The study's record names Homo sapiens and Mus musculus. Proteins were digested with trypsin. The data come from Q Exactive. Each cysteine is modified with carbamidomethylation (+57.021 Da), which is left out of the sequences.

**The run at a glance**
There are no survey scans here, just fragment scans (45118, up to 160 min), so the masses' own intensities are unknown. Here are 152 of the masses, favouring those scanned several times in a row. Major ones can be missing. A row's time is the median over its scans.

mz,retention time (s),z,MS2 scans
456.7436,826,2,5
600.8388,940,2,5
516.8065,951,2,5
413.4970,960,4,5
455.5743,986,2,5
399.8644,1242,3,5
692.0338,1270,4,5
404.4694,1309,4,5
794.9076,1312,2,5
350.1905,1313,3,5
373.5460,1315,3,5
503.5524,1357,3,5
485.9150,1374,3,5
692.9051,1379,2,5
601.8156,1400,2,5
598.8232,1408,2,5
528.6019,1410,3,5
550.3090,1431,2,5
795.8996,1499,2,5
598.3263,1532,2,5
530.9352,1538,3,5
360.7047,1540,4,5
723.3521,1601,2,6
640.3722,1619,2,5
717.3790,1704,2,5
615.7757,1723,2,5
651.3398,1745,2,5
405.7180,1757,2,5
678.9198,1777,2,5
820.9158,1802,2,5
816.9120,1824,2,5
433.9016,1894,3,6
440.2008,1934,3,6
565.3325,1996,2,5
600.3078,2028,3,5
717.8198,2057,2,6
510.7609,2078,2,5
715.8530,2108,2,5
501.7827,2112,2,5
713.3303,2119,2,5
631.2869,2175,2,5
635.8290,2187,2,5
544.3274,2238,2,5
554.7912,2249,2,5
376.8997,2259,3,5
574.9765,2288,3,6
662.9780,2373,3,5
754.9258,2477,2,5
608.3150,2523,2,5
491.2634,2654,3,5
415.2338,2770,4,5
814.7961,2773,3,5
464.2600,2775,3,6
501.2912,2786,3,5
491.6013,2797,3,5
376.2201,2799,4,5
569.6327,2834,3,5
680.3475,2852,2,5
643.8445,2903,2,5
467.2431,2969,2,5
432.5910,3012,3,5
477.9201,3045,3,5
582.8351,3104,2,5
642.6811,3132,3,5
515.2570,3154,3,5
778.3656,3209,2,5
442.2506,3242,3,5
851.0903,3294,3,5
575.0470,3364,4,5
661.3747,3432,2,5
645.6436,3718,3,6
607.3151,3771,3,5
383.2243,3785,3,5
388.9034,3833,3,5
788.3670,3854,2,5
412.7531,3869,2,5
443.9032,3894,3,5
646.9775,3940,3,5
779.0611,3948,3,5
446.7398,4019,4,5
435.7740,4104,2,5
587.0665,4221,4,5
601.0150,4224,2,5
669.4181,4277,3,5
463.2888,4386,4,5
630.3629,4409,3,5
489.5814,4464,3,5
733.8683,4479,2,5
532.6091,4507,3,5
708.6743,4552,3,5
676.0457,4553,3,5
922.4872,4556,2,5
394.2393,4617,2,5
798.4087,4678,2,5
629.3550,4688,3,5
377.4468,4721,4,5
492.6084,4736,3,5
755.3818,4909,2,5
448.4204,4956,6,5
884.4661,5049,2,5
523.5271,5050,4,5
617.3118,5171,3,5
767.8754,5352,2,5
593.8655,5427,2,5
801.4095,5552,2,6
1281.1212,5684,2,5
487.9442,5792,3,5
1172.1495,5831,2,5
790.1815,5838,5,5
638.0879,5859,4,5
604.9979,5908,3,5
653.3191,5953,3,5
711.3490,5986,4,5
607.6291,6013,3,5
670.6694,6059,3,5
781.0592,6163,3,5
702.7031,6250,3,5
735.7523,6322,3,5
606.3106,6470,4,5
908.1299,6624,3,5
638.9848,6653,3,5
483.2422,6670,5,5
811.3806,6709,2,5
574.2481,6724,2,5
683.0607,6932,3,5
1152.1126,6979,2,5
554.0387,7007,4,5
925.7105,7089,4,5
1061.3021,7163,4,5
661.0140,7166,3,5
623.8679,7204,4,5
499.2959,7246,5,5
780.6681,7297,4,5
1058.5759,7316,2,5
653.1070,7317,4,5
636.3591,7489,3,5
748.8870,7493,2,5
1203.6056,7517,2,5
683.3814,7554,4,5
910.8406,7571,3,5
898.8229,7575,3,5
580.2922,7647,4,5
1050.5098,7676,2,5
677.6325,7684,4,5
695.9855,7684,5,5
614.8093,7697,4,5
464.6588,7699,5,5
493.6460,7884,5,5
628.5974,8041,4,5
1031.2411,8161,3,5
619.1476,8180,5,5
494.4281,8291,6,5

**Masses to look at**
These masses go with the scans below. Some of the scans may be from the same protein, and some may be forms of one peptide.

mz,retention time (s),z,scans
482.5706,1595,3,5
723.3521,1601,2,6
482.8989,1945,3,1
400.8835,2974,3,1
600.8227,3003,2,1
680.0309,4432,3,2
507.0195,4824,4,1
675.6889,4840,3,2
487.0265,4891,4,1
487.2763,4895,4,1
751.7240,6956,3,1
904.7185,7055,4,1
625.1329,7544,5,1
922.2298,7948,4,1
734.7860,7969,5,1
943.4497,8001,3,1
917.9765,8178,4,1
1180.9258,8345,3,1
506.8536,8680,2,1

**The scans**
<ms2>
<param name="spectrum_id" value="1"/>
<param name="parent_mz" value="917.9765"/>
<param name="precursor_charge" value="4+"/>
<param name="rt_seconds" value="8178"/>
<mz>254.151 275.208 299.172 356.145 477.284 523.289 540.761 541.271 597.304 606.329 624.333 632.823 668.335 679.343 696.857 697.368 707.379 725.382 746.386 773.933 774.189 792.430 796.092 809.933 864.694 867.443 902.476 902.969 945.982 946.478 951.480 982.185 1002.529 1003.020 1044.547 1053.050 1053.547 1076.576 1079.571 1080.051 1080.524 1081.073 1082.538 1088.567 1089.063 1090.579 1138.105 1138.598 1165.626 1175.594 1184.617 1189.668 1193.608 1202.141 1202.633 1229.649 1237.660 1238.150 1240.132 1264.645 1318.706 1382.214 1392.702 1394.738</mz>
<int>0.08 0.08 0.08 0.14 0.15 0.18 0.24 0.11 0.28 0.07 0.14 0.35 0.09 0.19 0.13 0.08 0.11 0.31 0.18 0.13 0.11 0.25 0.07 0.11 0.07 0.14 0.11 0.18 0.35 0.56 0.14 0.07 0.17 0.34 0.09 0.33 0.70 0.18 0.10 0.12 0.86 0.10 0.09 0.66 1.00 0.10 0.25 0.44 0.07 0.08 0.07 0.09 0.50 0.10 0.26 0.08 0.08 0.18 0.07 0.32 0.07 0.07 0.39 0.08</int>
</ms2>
Ion assignments:
- 275.208: y2
- 299.172: a3
- 356.145: PEE internal
- 523.289: b5
- 540.761: b10++
- 597.304: b11++
- 606.329: b6-H2O
- 624.333: b6
- 632.823: b12++
- 696.857: b13++
- 707.379: b7-H2O
- 725.382: b7
- 746.386: b14++
- 951.480: b9
- 982.185: y28+++
- 1044.547: b21-H2O++
- 1053.547: b21++
- 1080.524: b10
- 1082.538: y31+++
- 1175.594: b11-H2O
- 1193.608: b11
- 1229.649: y24-H2O++
- 1264.645: b12
- 1392.702: b13
Call: (pyro)-QSKPVTTPEEIAQVATISANGDKDIGNIISDAM(ox)KK
Reliability: fairly confident
From: 60 kDa heat shock protein, mitochondrial (Hspd1, P63038, Mus musculus)

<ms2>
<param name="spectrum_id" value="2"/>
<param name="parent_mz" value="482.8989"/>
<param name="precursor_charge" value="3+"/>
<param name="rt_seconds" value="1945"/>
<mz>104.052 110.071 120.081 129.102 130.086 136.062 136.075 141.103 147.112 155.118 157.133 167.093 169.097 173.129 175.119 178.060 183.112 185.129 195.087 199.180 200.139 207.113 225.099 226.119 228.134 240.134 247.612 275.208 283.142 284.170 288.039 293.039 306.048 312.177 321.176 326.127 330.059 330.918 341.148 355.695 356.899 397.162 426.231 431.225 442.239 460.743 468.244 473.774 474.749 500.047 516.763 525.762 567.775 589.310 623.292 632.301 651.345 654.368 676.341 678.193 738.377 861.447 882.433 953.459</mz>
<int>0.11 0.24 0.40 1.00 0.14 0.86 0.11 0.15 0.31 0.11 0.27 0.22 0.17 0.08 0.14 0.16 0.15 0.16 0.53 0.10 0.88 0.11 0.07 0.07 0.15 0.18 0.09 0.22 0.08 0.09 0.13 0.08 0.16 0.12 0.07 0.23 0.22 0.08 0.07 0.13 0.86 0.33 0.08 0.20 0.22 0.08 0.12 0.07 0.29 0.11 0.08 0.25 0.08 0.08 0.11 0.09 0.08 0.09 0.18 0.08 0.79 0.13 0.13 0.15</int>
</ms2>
Ion assignments:
- 104.052: immonium M
- 110.071: immonium H
- 120.081: immonium F
- 129.102: y1-H2O
- 130.086: y1-NH3
- 147.112: y1
- 167.093: a2
- 195.087: b2
- 226.119: PAG internal
- 240.134: APA internal
- 247.612: b5++
- 321.176: y3
- 326.127: b3
- 341.148: PAGN(deam) internal
- 355.695: y6++
- 397.162: b4
- 468.244: y4
- 516.763: y10-H2O++
- 525.762: y10++
- 882.433: y8
- 953.459: y9
Call: GHMAPAGN(deam)NKFSSK
Reliability: fairly confident
Other candidates: GHMAPAGNN(deam)KFSSK, doubtful
These differ only in where the modification sits.
From: Nuclease EXOG, mitochondrial (EXOG, Q9Y2C4)

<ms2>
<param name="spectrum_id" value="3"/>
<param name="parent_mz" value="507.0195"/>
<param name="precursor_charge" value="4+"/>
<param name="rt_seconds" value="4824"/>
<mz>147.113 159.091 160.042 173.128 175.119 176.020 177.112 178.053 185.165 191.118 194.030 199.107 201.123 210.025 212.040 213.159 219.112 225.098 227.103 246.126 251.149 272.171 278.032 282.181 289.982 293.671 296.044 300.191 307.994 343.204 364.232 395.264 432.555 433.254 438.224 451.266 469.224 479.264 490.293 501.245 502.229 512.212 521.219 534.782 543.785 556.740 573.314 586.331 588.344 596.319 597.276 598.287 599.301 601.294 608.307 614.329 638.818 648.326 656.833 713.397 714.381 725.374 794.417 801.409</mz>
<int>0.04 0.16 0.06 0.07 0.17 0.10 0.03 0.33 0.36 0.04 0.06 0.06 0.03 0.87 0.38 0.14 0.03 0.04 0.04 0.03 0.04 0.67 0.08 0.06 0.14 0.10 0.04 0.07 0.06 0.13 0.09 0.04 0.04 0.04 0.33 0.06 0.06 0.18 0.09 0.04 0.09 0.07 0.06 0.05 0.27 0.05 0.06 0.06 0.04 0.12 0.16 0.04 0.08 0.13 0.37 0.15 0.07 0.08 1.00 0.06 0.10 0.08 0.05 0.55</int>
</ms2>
Ion assignments:
- 175.119: y1
- 364.232: b3
- 433.254: b4-H2O
- 438.224: y11+++
- 451.266: b4
- 479.264: y8++
- 501.245: LHSY internal
- 543.785: y9++
- 573.314: y5
- 586.331: a5
- 596.319: b5-H2O
- 599.301: y10-H2O++
- 608.307: y10++
- 614.329: b5
- 648.326: y11-NH3++
- 656.833: y11++
- 713.397: b6
Call: ILHSYVPEEIRDGNQVR
Reliability: confident
From: 5-cytosine rRNA methyltransferase NSUN4 (NSUN4, Q96CB9)

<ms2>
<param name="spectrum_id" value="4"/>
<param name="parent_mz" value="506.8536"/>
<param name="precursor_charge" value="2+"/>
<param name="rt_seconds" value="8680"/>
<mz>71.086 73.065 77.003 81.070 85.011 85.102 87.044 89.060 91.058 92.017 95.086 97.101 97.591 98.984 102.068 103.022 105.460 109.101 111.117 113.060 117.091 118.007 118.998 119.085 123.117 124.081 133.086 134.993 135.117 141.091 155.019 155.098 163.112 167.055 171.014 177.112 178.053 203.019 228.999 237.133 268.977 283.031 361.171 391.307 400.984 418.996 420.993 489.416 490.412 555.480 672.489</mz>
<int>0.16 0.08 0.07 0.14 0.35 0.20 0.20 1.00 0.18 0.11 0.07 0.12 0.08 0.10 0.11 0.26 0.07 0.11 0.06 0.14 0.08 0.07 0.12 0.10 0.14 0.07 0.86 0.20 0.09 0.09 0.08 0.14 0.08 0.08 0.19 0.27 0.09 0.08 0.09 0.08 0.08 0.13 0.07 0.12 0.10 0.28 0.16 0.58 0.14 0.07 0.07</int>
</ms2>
Ion assignments:
- 672.489: y5
Call: IQVKKKLR
Reliability: tentative
From: Fas cell surface death receptor (Fas, A0A494BBE8, Mus musculus), if the peptide is right

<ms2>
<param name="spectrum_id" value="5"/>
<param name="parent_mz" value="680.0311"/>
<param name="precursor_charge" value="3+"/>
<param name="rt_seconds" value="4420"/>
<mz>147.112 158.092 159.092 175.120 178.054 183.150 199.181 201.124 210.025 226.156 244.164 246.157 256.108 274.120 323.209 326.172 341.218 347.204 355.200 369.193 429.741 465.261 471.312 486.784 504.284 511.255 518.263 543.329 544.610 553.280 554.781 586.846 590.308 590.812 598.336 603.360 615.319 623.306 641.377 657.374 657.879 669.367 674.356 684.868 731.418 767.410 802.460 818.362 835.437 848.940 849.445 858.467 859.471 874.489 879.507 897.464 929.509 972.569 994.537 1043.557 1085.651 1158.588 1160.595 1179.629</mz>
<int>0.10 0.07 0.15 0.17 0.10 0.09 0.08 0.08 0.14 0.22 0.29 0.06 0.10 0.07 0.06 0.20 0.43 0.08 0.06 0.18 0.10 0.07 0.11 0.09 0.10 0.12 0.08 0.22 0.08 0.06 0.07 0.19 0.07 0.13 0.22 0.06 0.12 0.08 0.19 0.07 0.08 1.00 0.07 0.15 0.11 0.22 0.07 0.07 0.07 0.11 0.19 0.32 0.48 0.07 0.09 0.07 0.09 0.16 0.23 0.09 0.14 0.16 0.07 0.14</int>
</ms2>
Ion assignments: nothing assigned
Call: no reliable match

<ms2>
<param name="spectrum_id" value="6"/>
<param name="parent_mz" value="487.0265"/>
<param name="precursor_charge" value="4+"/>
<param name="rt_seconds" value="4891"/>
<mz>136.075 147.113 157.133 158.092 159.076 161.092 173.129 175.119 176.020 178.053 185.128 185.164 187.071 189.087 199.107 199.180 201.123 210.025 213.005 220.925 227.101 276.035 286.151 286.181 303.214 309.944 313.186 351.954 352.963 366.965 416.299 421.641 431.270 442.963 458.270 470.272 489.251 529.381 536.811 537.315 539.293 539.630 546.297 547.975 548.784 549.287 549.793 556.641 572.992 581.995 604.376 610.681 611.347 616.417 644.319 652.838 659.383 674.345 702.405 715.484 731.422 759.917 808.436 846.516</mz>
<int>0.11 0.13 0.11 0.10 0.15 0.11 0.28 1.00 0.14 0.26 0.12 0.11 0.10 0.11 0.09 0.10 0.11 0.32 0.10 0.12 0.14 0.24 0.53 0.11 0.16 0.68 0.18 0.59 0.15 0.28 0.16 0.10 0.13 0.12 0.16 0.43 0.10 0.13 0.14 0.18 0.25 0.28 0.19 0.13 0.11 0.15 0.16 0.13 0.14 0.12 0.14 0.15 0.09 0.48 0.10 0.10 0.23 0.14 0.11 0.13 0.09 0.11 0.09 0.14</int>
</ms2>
Ion assignments:
- 158.092: y1-NH3
- 173.129: a2
- 175.119: y1
- 201.123: b2
- 303.214: y2
- 416.299: y3
- 539.293: y14+++
- 539.630: y14+++ M+1
- 547.975: b15+++
- 549.793: b10++
- 581.995: y15+++
- 604.376: y5
- 702.405: y12++
- 759.917: y13++
- 808.436: y14++
- 846.516: y7
Call: SLKPDSVRSQLETSLKR selected as M+1
Reliability: confident
From: Aflatoxin B1 aldehyde reductase member 2 (AKR7A2, O43488) (or a close relative)

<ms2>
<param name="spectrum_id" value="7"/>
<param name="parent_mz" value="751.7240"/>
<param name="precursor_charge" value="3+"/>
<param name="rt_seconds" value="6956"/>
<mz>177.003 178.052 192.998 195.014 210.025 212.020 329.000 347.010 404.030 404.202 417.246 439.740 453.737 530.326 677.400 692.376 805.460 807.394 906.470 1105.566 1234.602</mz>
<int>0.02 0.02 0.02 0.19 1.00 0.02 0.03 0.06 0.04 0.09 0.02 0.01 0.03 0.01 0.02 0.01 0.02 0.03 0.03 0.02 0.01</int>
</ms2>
Ion assignments:
- 692.376: b7
- 805.460: b8
Call: IHSPSGLITSPNWPDKYPSR selected as M+1
Reliability: doubtful
From: Tolloid-like protein 1 (TLL1, O43897), if the peptide is right

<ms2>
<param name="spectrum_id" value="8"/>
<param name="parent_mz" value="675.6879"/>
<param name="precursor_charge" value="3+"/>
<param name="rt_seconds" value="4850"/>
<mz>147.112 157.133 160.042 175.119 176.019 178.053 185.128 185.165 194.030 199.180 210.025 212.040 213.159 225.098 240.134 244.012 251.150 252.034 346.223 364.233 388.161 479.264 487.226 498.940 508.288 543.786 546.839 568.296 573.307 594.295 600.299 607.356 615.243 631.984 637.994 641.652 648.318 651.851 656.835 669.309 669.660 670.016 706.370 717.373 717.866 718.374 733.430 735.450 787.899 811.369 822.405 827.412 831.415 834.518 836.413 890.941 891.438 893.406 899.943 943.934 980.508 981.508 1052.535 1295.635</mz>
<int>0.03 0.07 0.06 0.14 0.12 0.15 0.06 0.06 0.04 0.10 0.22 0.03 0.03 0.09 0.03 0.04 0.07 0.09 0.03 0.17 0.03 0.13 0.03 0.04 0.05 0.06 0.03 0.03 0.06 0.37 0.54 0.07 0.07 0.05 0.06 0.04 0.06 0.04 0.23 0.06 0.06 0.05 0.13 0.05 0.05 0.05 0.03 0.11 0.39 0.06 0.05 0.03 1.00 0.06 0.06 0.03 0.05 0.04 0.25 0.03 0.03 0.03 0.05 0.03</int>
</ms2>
Same neutral mass as scan 3, in a different charge state and at about the same time. Shared peaks include scan 3's b3, y1, y5, y8++, y9++ and y11++.
Ion assignments:
- 175.119: y1
- 199.180: a2
- 225.098: HS internal
- 251.150: LH internal
- 346.223: b3-H2O
- 364.233: b3
- 388.161: HSY internal
- 479.264: y8++
- 487.226: HSYV internal
- 543.786: y9++
- 573.307: y5
- 600.299: y15+++
- 637.994: y16+++
- 648.318: y11-NH3++
- 656.835: y11++
- 670.016: p-NH3+++
- 706.370: y12++
- 717.866: b12-H2O++
- 718.374: b12-H2O++ M+1
- 787.899: y13++
- 822.405: y14-H2O++
- 827.412: y7-NH3
- 831.415: y14++
- 890.941: y15-H2O++
- 891.438: y15-NH3++
- 899.943: y15++
- 1295.635: y11-NH3
Call: ILHSYVPEEIRDGNQVR
Reliability: confident
From: 5-cytosine rRNA methyltransferase NSUN4 (NSUN4, Q96CB9)

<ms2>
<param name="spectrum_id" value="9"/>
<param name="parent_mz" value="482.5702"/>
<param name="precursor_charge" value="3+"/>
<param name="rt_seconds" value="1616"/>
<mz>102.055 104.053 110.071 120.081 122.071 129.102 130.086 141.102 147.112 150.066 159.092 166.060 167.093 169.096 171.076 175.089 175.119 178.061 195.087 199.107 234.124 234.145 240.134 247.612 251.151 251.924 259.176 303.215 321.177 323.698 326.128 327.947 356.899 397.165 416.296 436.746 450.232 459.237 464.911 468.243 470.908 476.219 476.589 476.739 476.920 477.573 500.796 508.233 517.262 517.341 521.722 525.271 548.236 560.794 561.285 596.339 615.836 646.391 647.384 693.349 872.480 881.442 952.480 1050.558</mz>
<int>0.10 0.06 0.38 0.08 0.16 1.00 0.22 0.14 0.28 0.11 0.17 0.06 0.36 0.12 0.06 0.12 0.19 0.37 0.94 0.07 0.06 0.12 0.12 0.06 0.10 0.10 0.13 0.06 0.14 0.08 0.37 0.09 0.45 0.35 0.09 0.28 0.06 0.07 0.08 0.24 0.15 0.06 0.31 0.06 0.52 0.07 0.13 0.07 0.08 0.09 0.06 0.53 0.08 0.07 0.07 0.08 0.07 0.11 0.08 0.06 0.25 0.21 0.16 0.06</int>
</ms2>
Against scan 2, the neutral mass is about 0.99 Da lighter. Recurring here: scan 2's b2, b3, b4, b5++, y1, y3 and y4. Shifted by that mass, divided by the ion's charge: scan 2's y8 to 881.442, y9 to 952.480, y10++ to 525.271.
Ion assignments:
- 104.053: immonium M
- 110.071: immonium H
- 120.081: immonium F
- 129.102: y1-H2O
- 130.086: y1-NH3
- 141.102: AP-CO internal
- 147.112: y1
- 167.093: a2
- 169.096: AP internal
- 195.087: b2
- 234.145: y2
- 240.134: APA internal
- 247.612: b5++
- 321.177: y3
- 326.128: b3
- 397.165: b4
- 450.232: y4-H2O
- 468.243: y4
- 476.739: y9++
- 525.271: y10++
- 560.794: y11++
- 596.339: y5
- 693.349: y6-NH3
- 881.442: y8
- 952.480: y9
Call: GHMAPAGNNKFSSK
Reliability: confident
From: Nuclease EXOG, mitochondrial (EXOG, Q9Y2C4)
Further peaks fit a co-eluting peptide: QSTEKPEETLKR (3+), giving y1 175.119, y2 303.215, y3 416.296, y4 517.341, y5 646.391, y7 872.480

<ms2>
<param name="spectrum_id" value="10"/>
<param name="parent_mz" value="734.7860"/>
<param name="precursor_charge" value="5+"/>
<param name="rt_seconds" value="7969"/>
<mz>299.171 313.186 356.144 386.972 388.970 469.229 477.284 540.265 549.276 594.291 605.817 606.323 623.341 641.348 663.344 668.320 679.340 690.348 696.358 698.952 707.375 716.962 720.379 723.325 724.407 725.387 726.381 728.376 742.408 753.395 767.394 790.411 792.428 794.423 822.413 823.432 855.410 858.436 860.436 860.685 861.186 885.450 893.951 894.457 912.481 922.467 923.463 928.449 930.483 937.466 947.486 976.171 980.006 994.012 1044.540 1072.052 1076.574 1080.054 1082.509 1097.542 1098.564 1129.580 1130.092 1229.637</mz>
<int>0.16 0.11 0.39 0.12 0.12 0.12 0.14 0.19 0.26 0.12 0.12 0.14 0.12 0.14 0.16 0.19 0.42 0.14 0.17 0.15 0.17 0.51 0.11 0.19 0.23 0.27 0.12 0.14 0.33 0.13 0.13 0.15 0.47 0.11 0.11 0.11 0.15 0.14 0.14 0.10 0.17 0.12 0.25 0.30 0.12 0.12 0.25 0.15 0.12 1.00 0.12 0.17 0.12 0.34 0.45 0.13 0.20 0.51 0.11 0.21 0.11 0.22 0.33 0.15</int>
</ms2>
Ion assignments:
- 299.171: AQV internal
- 313.186: SKP internal
- 356.144: PEE internal
- 469.229: PEEI internal
- 477.284: y4
- 540.265: b10-H2O++
- 549.276: b10++
- 605.817: b11++
- 606.323: b11++ M+1
- 668.320: PEEIAQ internal
- 679.340: y6
- 696.358: b13-H2O++
- 725.387: b7-NH3
- 742.408: b7
- 790.411: b15++
- 792.428: y7
- 922.467: b27+++
- 1076.574: y10
- 1097.542: b10
Call: QSKPVTTPEEIAQVATISANGDKDIGNIISDAMKK
Reliability: fairly confident
From: 60 kDa heat shock protein, mitochondrial (Hspd1, P63038, Mus musculus)

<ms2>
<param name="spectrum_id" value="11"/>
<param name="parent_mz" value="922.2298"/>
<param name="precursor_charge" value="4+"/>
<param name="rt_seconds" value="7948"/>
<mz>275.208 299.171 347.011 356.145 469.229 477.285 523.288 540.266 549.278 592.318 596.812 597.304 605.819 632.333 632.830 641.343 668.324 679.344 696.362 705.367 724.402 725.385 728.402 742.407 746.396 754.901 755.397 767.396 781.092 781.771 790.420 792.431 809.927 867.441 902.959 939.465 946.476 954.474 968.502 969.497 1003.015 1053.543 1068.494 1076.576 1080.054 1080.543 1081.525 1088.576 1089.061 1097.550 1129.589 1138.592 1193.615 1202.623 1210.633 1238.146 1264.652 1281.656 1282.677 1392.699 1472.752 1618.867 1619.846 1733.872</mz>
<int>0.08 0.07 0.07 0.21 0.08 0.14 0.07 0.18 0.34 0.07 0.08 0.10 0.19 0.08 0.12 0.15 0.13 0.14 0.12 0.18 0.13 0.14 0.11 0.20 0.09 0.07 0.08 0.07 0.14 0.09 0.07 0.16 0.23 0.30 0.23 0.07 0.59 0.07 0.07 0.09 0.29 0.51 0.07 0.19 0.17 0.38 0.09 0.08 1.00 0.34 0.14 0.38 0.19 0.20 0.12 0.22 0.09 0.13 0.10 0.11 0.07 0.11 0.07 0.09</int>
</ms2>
Compared with scan 10, the neutral mass is about 16.00 Da heavier. Shared peaks include that scan's b7, b10, b10++, b11++ and b15++.
Ion assignments:
- 275.208: y2
- 299.171: AQV internal
- 356.145: PEE internal
- 469.229: PEEI internal
- 523.288: b5-NH3
- 540.266: b10-H2O++
- 549.278: b10++
- 596.812: b11-H2O++
- 597.304: b11-NH3++
- 605.819: b11++
- 632.333: b12-H2O++
- 632.830: b12-NH3++
- 641.343: b12++
- 668.324: PEEIAQ internal
- 696.362: b13-H2O++
- 705.367: b13++
- 724.402: b7-H2O
- 725.385: b7-NH3
- 742.407: b7
- 754.901: b14++
- 755.397: b14++ M+1
- 790.420: b15++
- 968.502: b9
- 969.497: b9 M+1
- 1053.543: b21-NH3++
- 1080.543: y21-H2O++
- 1097.550: b10
- 1193.615: b11-NH3
- 1210.633: b11
- 1264.652: b12-NH3
- 1392.699: b13-NH3
- 1472.752: y28++
Call: QSKPVTTPEEIAQVATISANGDKDIGNIISDAM(ox)KK
Reliability: fairly confident
From: 60 kDa heat shock protein, mitochondrial (Hspd1, P63038, Mus musculus)

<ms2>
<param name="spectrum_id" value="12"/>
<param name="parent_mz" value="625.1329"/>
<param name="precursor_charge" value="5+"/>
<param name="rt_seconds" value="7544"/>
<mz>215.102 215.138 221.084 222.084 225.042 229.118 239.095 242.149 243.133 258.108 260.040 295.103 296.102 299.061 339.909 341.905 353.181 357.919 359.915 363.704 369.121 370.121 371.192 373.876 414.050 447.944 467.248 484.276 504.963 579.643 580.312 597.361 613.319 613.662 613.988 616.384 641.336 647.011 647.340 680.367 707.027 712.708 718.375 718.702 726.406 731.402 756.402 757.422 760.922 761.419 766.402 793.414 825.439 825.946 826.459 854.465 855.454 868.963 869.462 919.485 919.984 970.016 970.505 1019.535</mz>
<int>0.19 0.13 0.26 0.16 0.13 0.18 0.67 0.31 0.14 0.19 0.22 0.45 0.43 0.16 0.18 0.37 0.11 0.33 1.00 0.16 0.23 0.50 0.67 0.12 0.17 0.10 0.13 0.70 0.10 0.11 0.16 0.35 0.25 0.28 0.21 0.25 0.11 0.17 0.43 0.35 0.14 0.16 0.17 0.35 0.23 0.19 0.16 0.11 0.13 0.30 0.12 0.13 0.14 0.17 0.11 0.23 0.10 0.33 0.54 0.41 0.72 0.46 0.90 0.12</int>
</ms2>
Ion assignments:
- 242.149: b2
- 353.181: b3-H2O
- 371.192: b3
- 467.248: b4-NH3
- 484.276: b4
- 579.643: y14+++
- 613.319: y15+++
- 616.384: y5
- 647.011: y16+++
- 760.922: y12++
- 825.439: y13++
- 825.946: y13++ M+1
- 868.963: y14++
- 869.462: y14++ M+1
- 919.485: y15++
- 919.984: y15++ M+1
- 970.016: y16++
Call: IQEITEQLDITTSEYEKEKLNERLAK
Reliability: fairly confident
From: 60 kDa heat shock protein, mitochondrial (Hspd1, P63038, Mus musculus)

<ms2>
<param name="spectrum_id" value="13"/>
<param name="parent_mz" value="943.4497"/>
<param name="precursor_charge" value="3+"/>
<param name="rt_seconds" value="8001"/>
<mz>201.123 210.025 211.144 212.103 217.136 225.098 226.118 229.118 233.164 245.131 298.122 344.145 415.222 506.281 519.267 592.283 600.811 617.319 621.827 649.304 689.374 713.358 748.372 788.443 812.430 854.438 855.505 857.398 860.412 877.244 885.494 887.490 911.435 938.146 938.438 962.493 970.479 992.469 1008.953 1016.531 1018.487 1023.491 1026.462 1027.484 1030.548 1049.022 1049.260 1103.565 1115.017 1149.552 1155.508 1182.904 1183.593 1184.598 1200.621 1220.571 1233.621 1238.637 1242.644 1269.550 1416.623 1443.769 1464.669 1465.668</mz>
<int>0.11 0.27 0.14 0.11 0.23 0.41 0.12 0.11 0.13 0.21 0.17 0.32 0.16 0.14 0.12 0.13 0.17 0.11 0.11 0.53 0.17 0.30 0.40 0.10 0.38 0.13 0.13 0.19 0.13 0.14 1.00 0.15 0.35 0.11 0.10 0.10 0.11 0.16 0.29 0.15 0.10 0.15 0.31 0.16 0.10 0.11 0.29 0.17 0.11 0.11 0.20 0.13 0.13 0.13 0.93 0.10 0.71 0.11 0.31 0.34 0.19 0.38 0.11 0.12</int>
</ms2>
Ion assignments:
- 592.283: y5
- 649.304: y6
- 748.372: y7
- 812.430: b7
- 911.435: y8
- 1008.953: y18++
- 1026.462: y9
- 1155.508: y10
- 1269.550: y11
- 1416.623: y12
Call: FKPDPNIPPTFSAFNEDYVGSGWSR
Reliability: fairly confident
From: Nuclease EXOG, mitochondrial (EXOG, Q9Y2C4)

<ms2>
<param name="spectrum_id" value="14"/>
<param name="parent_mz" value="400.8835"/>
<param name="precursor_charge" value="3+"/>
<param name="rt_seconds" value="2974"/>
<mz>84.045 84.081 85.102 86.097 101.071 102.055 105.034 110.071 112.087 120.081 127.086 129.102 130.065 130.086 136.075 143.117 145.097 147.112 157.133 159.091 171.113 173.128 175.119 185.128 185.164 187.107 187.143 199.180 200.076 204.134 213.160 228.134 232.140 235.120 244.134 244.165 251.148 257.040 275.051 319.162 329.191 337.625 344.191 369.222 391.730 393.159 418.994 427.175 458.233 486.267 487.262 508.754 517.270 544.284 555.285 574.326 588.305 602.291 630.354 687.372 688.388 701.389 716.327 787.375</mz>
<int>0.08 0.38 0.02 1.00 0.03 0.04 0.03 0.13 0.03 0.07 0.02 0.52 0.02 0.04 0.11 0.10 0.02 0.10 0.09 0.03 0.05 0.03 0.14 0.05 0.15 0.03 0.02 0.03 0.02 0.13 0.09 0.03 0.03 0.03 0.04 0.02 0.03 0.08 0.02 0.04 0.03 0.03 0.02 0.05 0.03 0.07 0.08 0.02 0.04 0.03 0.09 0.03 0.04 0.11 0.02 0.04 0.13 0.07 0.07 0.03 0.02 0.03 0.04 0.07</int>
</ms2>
Ion assignments:
- 84.081: immonium K-NH3
- 86.097: immonium L/I
- 129.102: y1-H2O
- 130.086: y1-NH3
- 147.112: y1
- 157.133: a2
- 159.091: immonium W
- 185.128: b2
- 187.107: y2-NH3
- 204.134: y2
- 319.162: y3
- 458.233: y8++
- 508.754: y9++
- 544.284: y10++
- 602.291: y5
- 716.327: y6
- 787.375: y7
Call: IATKANPWDGK
Reliability: confident
From: Aflatoxin B1 aldehyde reductase member 2 (AKR7A2, O43488)

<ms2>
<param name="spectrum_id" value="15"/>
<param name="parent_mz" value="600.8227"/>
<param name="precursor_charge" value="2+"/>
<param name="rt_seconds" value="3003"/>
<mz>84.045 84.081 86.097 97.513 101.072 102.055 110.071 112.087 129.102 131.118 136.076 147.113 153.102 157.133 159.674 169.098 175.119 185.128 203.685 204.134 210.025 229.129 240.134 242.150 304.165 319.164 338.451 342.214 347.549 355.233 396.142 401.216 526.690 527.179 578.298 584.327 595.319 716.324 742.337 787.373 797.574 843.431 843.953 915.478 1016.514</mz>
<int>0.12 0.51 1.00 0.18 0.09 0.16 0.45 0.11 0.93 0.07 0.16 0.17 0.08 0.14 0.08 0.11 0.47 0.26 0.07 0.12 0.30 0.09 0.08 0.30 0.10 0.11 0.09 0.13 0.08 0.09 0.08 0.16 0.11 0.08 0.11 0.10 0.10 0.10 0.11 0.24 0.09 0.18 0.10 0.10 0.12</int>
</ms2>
Same neutral mass as scan 14, at another charge and at about the same time. The peaks in common include that scan's b2, y1, y2, y3 and y7.
Ion assignments:
- 84.081: immonium K-NH3
- 86.097: immonium L/I
- 129.102: y1-H2O
- 147.113: y1
- 157.133: a2
- 185.128: b2
- 204.134: y2
- 319.164: y3
- 787.373: y7
- 915.478: y8
- 1016.514: y9
Call: IATKANPWDGK
Reliability: confident
From: Aflatoxin B1 aldehyde reductase member 2 (AKR7A2, O43488)

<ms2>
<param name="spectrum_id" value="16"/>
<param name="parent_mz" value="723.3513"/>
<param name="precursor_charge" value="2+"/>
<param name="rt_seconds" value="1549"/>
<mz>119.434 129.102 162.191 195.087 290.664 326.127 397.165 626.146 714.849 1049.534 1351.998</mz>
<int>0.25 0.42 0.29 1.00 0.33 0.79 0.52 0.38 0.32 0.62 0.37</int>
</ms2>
The same neutral mass as scan 9, at another charge. Shared peaks include scan 9's b2, b3 and b4.
Ion assignments:
- 129.102: y1-H2O
- 195.087: b2
- 326.127: b3
- 397.165: b4
- 714.849: p-NH3++
- 1049.534: y10
Call: GHMAPAGNNKFSSK
Reliability: tentative
From: Nuclease EXOG, mitochondrial (EXOG, Q9Y2C4), if the peptide is right

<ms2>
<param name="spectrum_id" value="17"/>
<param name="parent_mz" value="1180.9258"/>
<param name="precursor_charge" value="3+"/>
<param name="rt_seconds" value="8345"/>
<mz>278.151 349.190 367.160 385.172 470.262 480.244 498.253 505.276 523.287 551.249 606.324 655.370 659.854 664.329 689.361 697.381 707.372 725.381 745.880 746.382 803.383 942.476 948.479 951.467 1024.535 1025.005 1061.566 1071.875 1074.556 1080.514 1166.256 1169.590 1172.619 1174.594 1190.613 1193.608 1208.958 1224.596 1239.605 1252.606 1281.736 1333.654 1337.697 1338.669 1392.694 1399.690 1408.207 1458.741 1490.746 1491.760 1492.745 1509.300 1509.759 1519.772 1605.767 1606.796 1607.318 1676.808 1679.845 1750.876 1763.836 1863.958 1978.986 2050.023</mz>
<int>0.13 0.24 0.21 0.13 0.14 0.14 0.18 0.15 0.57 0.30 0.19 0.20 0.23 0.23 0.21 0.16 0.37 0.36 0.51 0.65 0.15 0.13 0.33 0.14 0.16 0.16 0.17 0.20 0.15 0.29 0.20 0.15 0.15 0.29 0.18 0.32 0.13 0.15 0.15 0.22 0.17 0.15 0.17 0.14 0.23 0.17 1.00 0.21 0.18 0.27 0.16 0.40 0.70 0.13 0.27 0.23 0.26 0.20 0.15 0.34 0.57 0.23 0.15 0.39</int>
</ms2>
Compared with scan 1, the neutral mass is about 128.12 Da lighter. The peaks in common include scan 1's b5, b7, b9, b10, b11, b13 and b14++.
Ion assignments:
- 505.276: b5-H2O
- 523.287: b5
- 606.324: b6-H2O
- 707.372: b7-H2O
- 725.381: b7
- 746.382: b14++
- 951.467: b9
- 1080.514: b10
- 1174.594: y23++
- 1193.608: b11
- 1392.694: b13
- 1399.690: y27-H2O++
- 1491.760: b14
- 1492.745: y14
- 1509.759: y29++
- 1606.796: y15
- 1863.958: b18
- 1978.986: y19
- 2050.023: y20
Call: (pyro)-QSKPVTTPEEIAQVATISANGDKDIGNIISDAM(ox)K
Reliability: leaning
Other candidates: (pyro)-QSKPVTTP(ox)EEIAQVATISANGDKDIGNIISDAMK, doubtful
These differ only in where the modification sits.
From: 60 kDa heat shock protein, mitochondrial (Hspd1, P63038, Mus musculus)

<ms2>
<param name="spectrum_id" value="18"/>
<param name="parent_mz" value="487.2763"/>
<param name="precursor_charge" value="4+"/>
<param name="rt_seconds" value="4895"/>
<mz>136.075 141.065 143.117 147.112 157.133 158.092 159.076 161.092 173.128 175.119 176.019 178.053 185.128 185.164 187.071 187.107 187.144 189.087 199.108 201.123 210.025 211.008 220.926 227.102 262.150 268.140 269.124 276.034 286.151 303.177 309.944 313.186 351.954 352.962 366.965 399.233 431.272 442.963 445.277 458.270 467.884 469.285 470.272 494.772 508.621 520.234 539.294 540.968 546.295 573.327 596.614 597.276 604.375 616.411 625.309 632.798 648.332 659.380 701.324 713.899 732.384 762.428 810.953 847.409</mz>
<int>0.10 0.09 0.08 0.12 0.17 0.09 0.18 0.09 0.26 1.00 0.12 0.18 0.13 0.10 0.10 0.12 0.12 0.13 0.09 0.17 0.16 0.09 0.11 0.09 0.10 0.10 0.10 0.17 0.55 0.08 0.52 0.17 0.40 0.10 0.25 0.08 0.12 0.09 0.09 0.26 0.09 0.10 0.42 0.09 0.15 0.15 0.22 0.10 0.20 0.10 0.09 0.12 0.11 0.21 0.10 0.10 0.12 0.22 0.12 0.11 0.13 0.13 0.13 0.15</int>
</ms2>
Ion assignments: nothing assigned
Call: none found

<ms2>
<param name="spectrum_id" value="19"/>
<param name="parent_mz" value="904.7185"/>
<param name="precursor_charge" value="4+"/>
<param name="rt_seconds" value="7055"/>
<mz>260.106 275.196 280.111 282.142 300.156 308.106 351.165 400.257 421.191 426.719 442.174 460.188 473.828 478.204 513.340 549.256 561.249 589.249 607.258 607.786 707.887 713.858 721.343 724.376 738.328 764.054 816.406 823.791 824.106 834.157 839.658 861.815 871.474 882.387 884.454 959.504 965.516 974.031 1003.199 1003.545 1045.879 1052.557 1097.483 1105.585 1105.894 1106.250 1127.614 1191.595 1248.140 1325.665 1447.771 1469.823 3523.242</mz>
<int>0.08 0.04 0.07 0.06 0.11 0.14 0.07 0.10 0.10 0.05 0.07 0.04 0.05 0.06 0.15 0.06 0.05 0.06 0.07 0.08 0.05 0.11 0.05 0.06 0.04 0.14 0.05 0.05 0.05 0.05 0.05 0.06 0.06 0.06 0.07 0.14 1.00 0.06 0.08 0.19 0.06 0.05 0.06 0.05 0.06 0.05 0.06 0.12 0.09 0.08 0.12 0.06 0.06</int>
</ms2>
Ion assignments: nothing assigned
Call: unassigned

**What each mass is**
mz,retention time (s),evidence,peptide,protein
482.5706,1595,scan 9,GHMAPAGNNKFSSK,EXOG
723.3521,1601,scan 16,GHMAPAGNNKFSSK (uncertain),"EXOG, if the peptide is right"
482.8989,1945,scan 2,GHMAPAGN(deam)NKFSSK (site uncertain),EXOG
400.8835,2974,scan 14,IATKANPWDGK,AKR7A2
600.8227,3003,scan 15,IATKANPWDGK,AKR7A2
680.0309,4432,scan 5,unknown,-
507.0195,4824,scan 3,ILHSYVPEEIRDGNQVR,NSUN4
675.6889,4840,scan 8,ILHSYVPEEIRDGNQVR,NSUN4
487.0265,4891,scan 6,SLKPDSVRSQLETSLKR selected as M+1,AKR7A2 (or a close relative)
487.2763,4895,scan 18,unknown,-
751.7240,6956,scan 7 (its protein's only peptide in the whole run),IHSPSGLITSPNWPDKYPSR selected as M+1 (only a guess),"TLL1, if the peptide is right (rests on one peptide)"
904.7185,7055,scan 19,unknown,-
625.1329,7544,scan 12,IQEITEQLDITTSEYEKEKLNERLAK,Hspd1
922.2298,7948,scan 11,QSKPVTTPEEIAQVATISANGDKDIGNIISDAM(ox)KK,Hspd1
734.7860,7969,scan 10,QSKPVTTPEEIAQVATISANGDKDIGNIISDAMKK,Hspd1
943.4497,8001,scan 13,FKPDPNIPPTFSAFNEDYVGSGWSR,EXOG
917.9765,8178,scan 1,(pyro)-QSKPVTTPEEIAQVATISANGDKDIGNIISDAM(ox)KK,Hspd1
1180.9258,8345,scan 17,(pyro)-QSKPVTTPEEIAQVATISANGDKDIGNIISDAM(ox)K (site uncertain),Hspd1
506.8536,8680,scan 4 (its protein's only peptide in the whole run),IQVKKKLR (uncertain),"Fas, if the peptide is right (rests on one peptide)"

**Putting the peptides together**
- Scans 1, 10, 11, 12 and 17: 3 peptides of 60 kDa heat shock protein, mitochondrial (Hspd1, P63038, Mus musculus). These scans cover residues 158-192 and 371-396 of its 573 residues.
- Scans 2, 9 and 13: 2 peptides of Nuclease EXOG, mitochondrial (EXOG, Q9Y2C4). These scans cover residues 114-152 of its 368 residues. Scan 16 may belong here too.
- Scans 6, 14 and 15: 2 peptides of Aflatoxin B1 aldehyde reductase member 2 (AKR7A2, O43488). These scans cover residues 102-129 of its 359 residues. 1 of the peptides could also come from a close relative.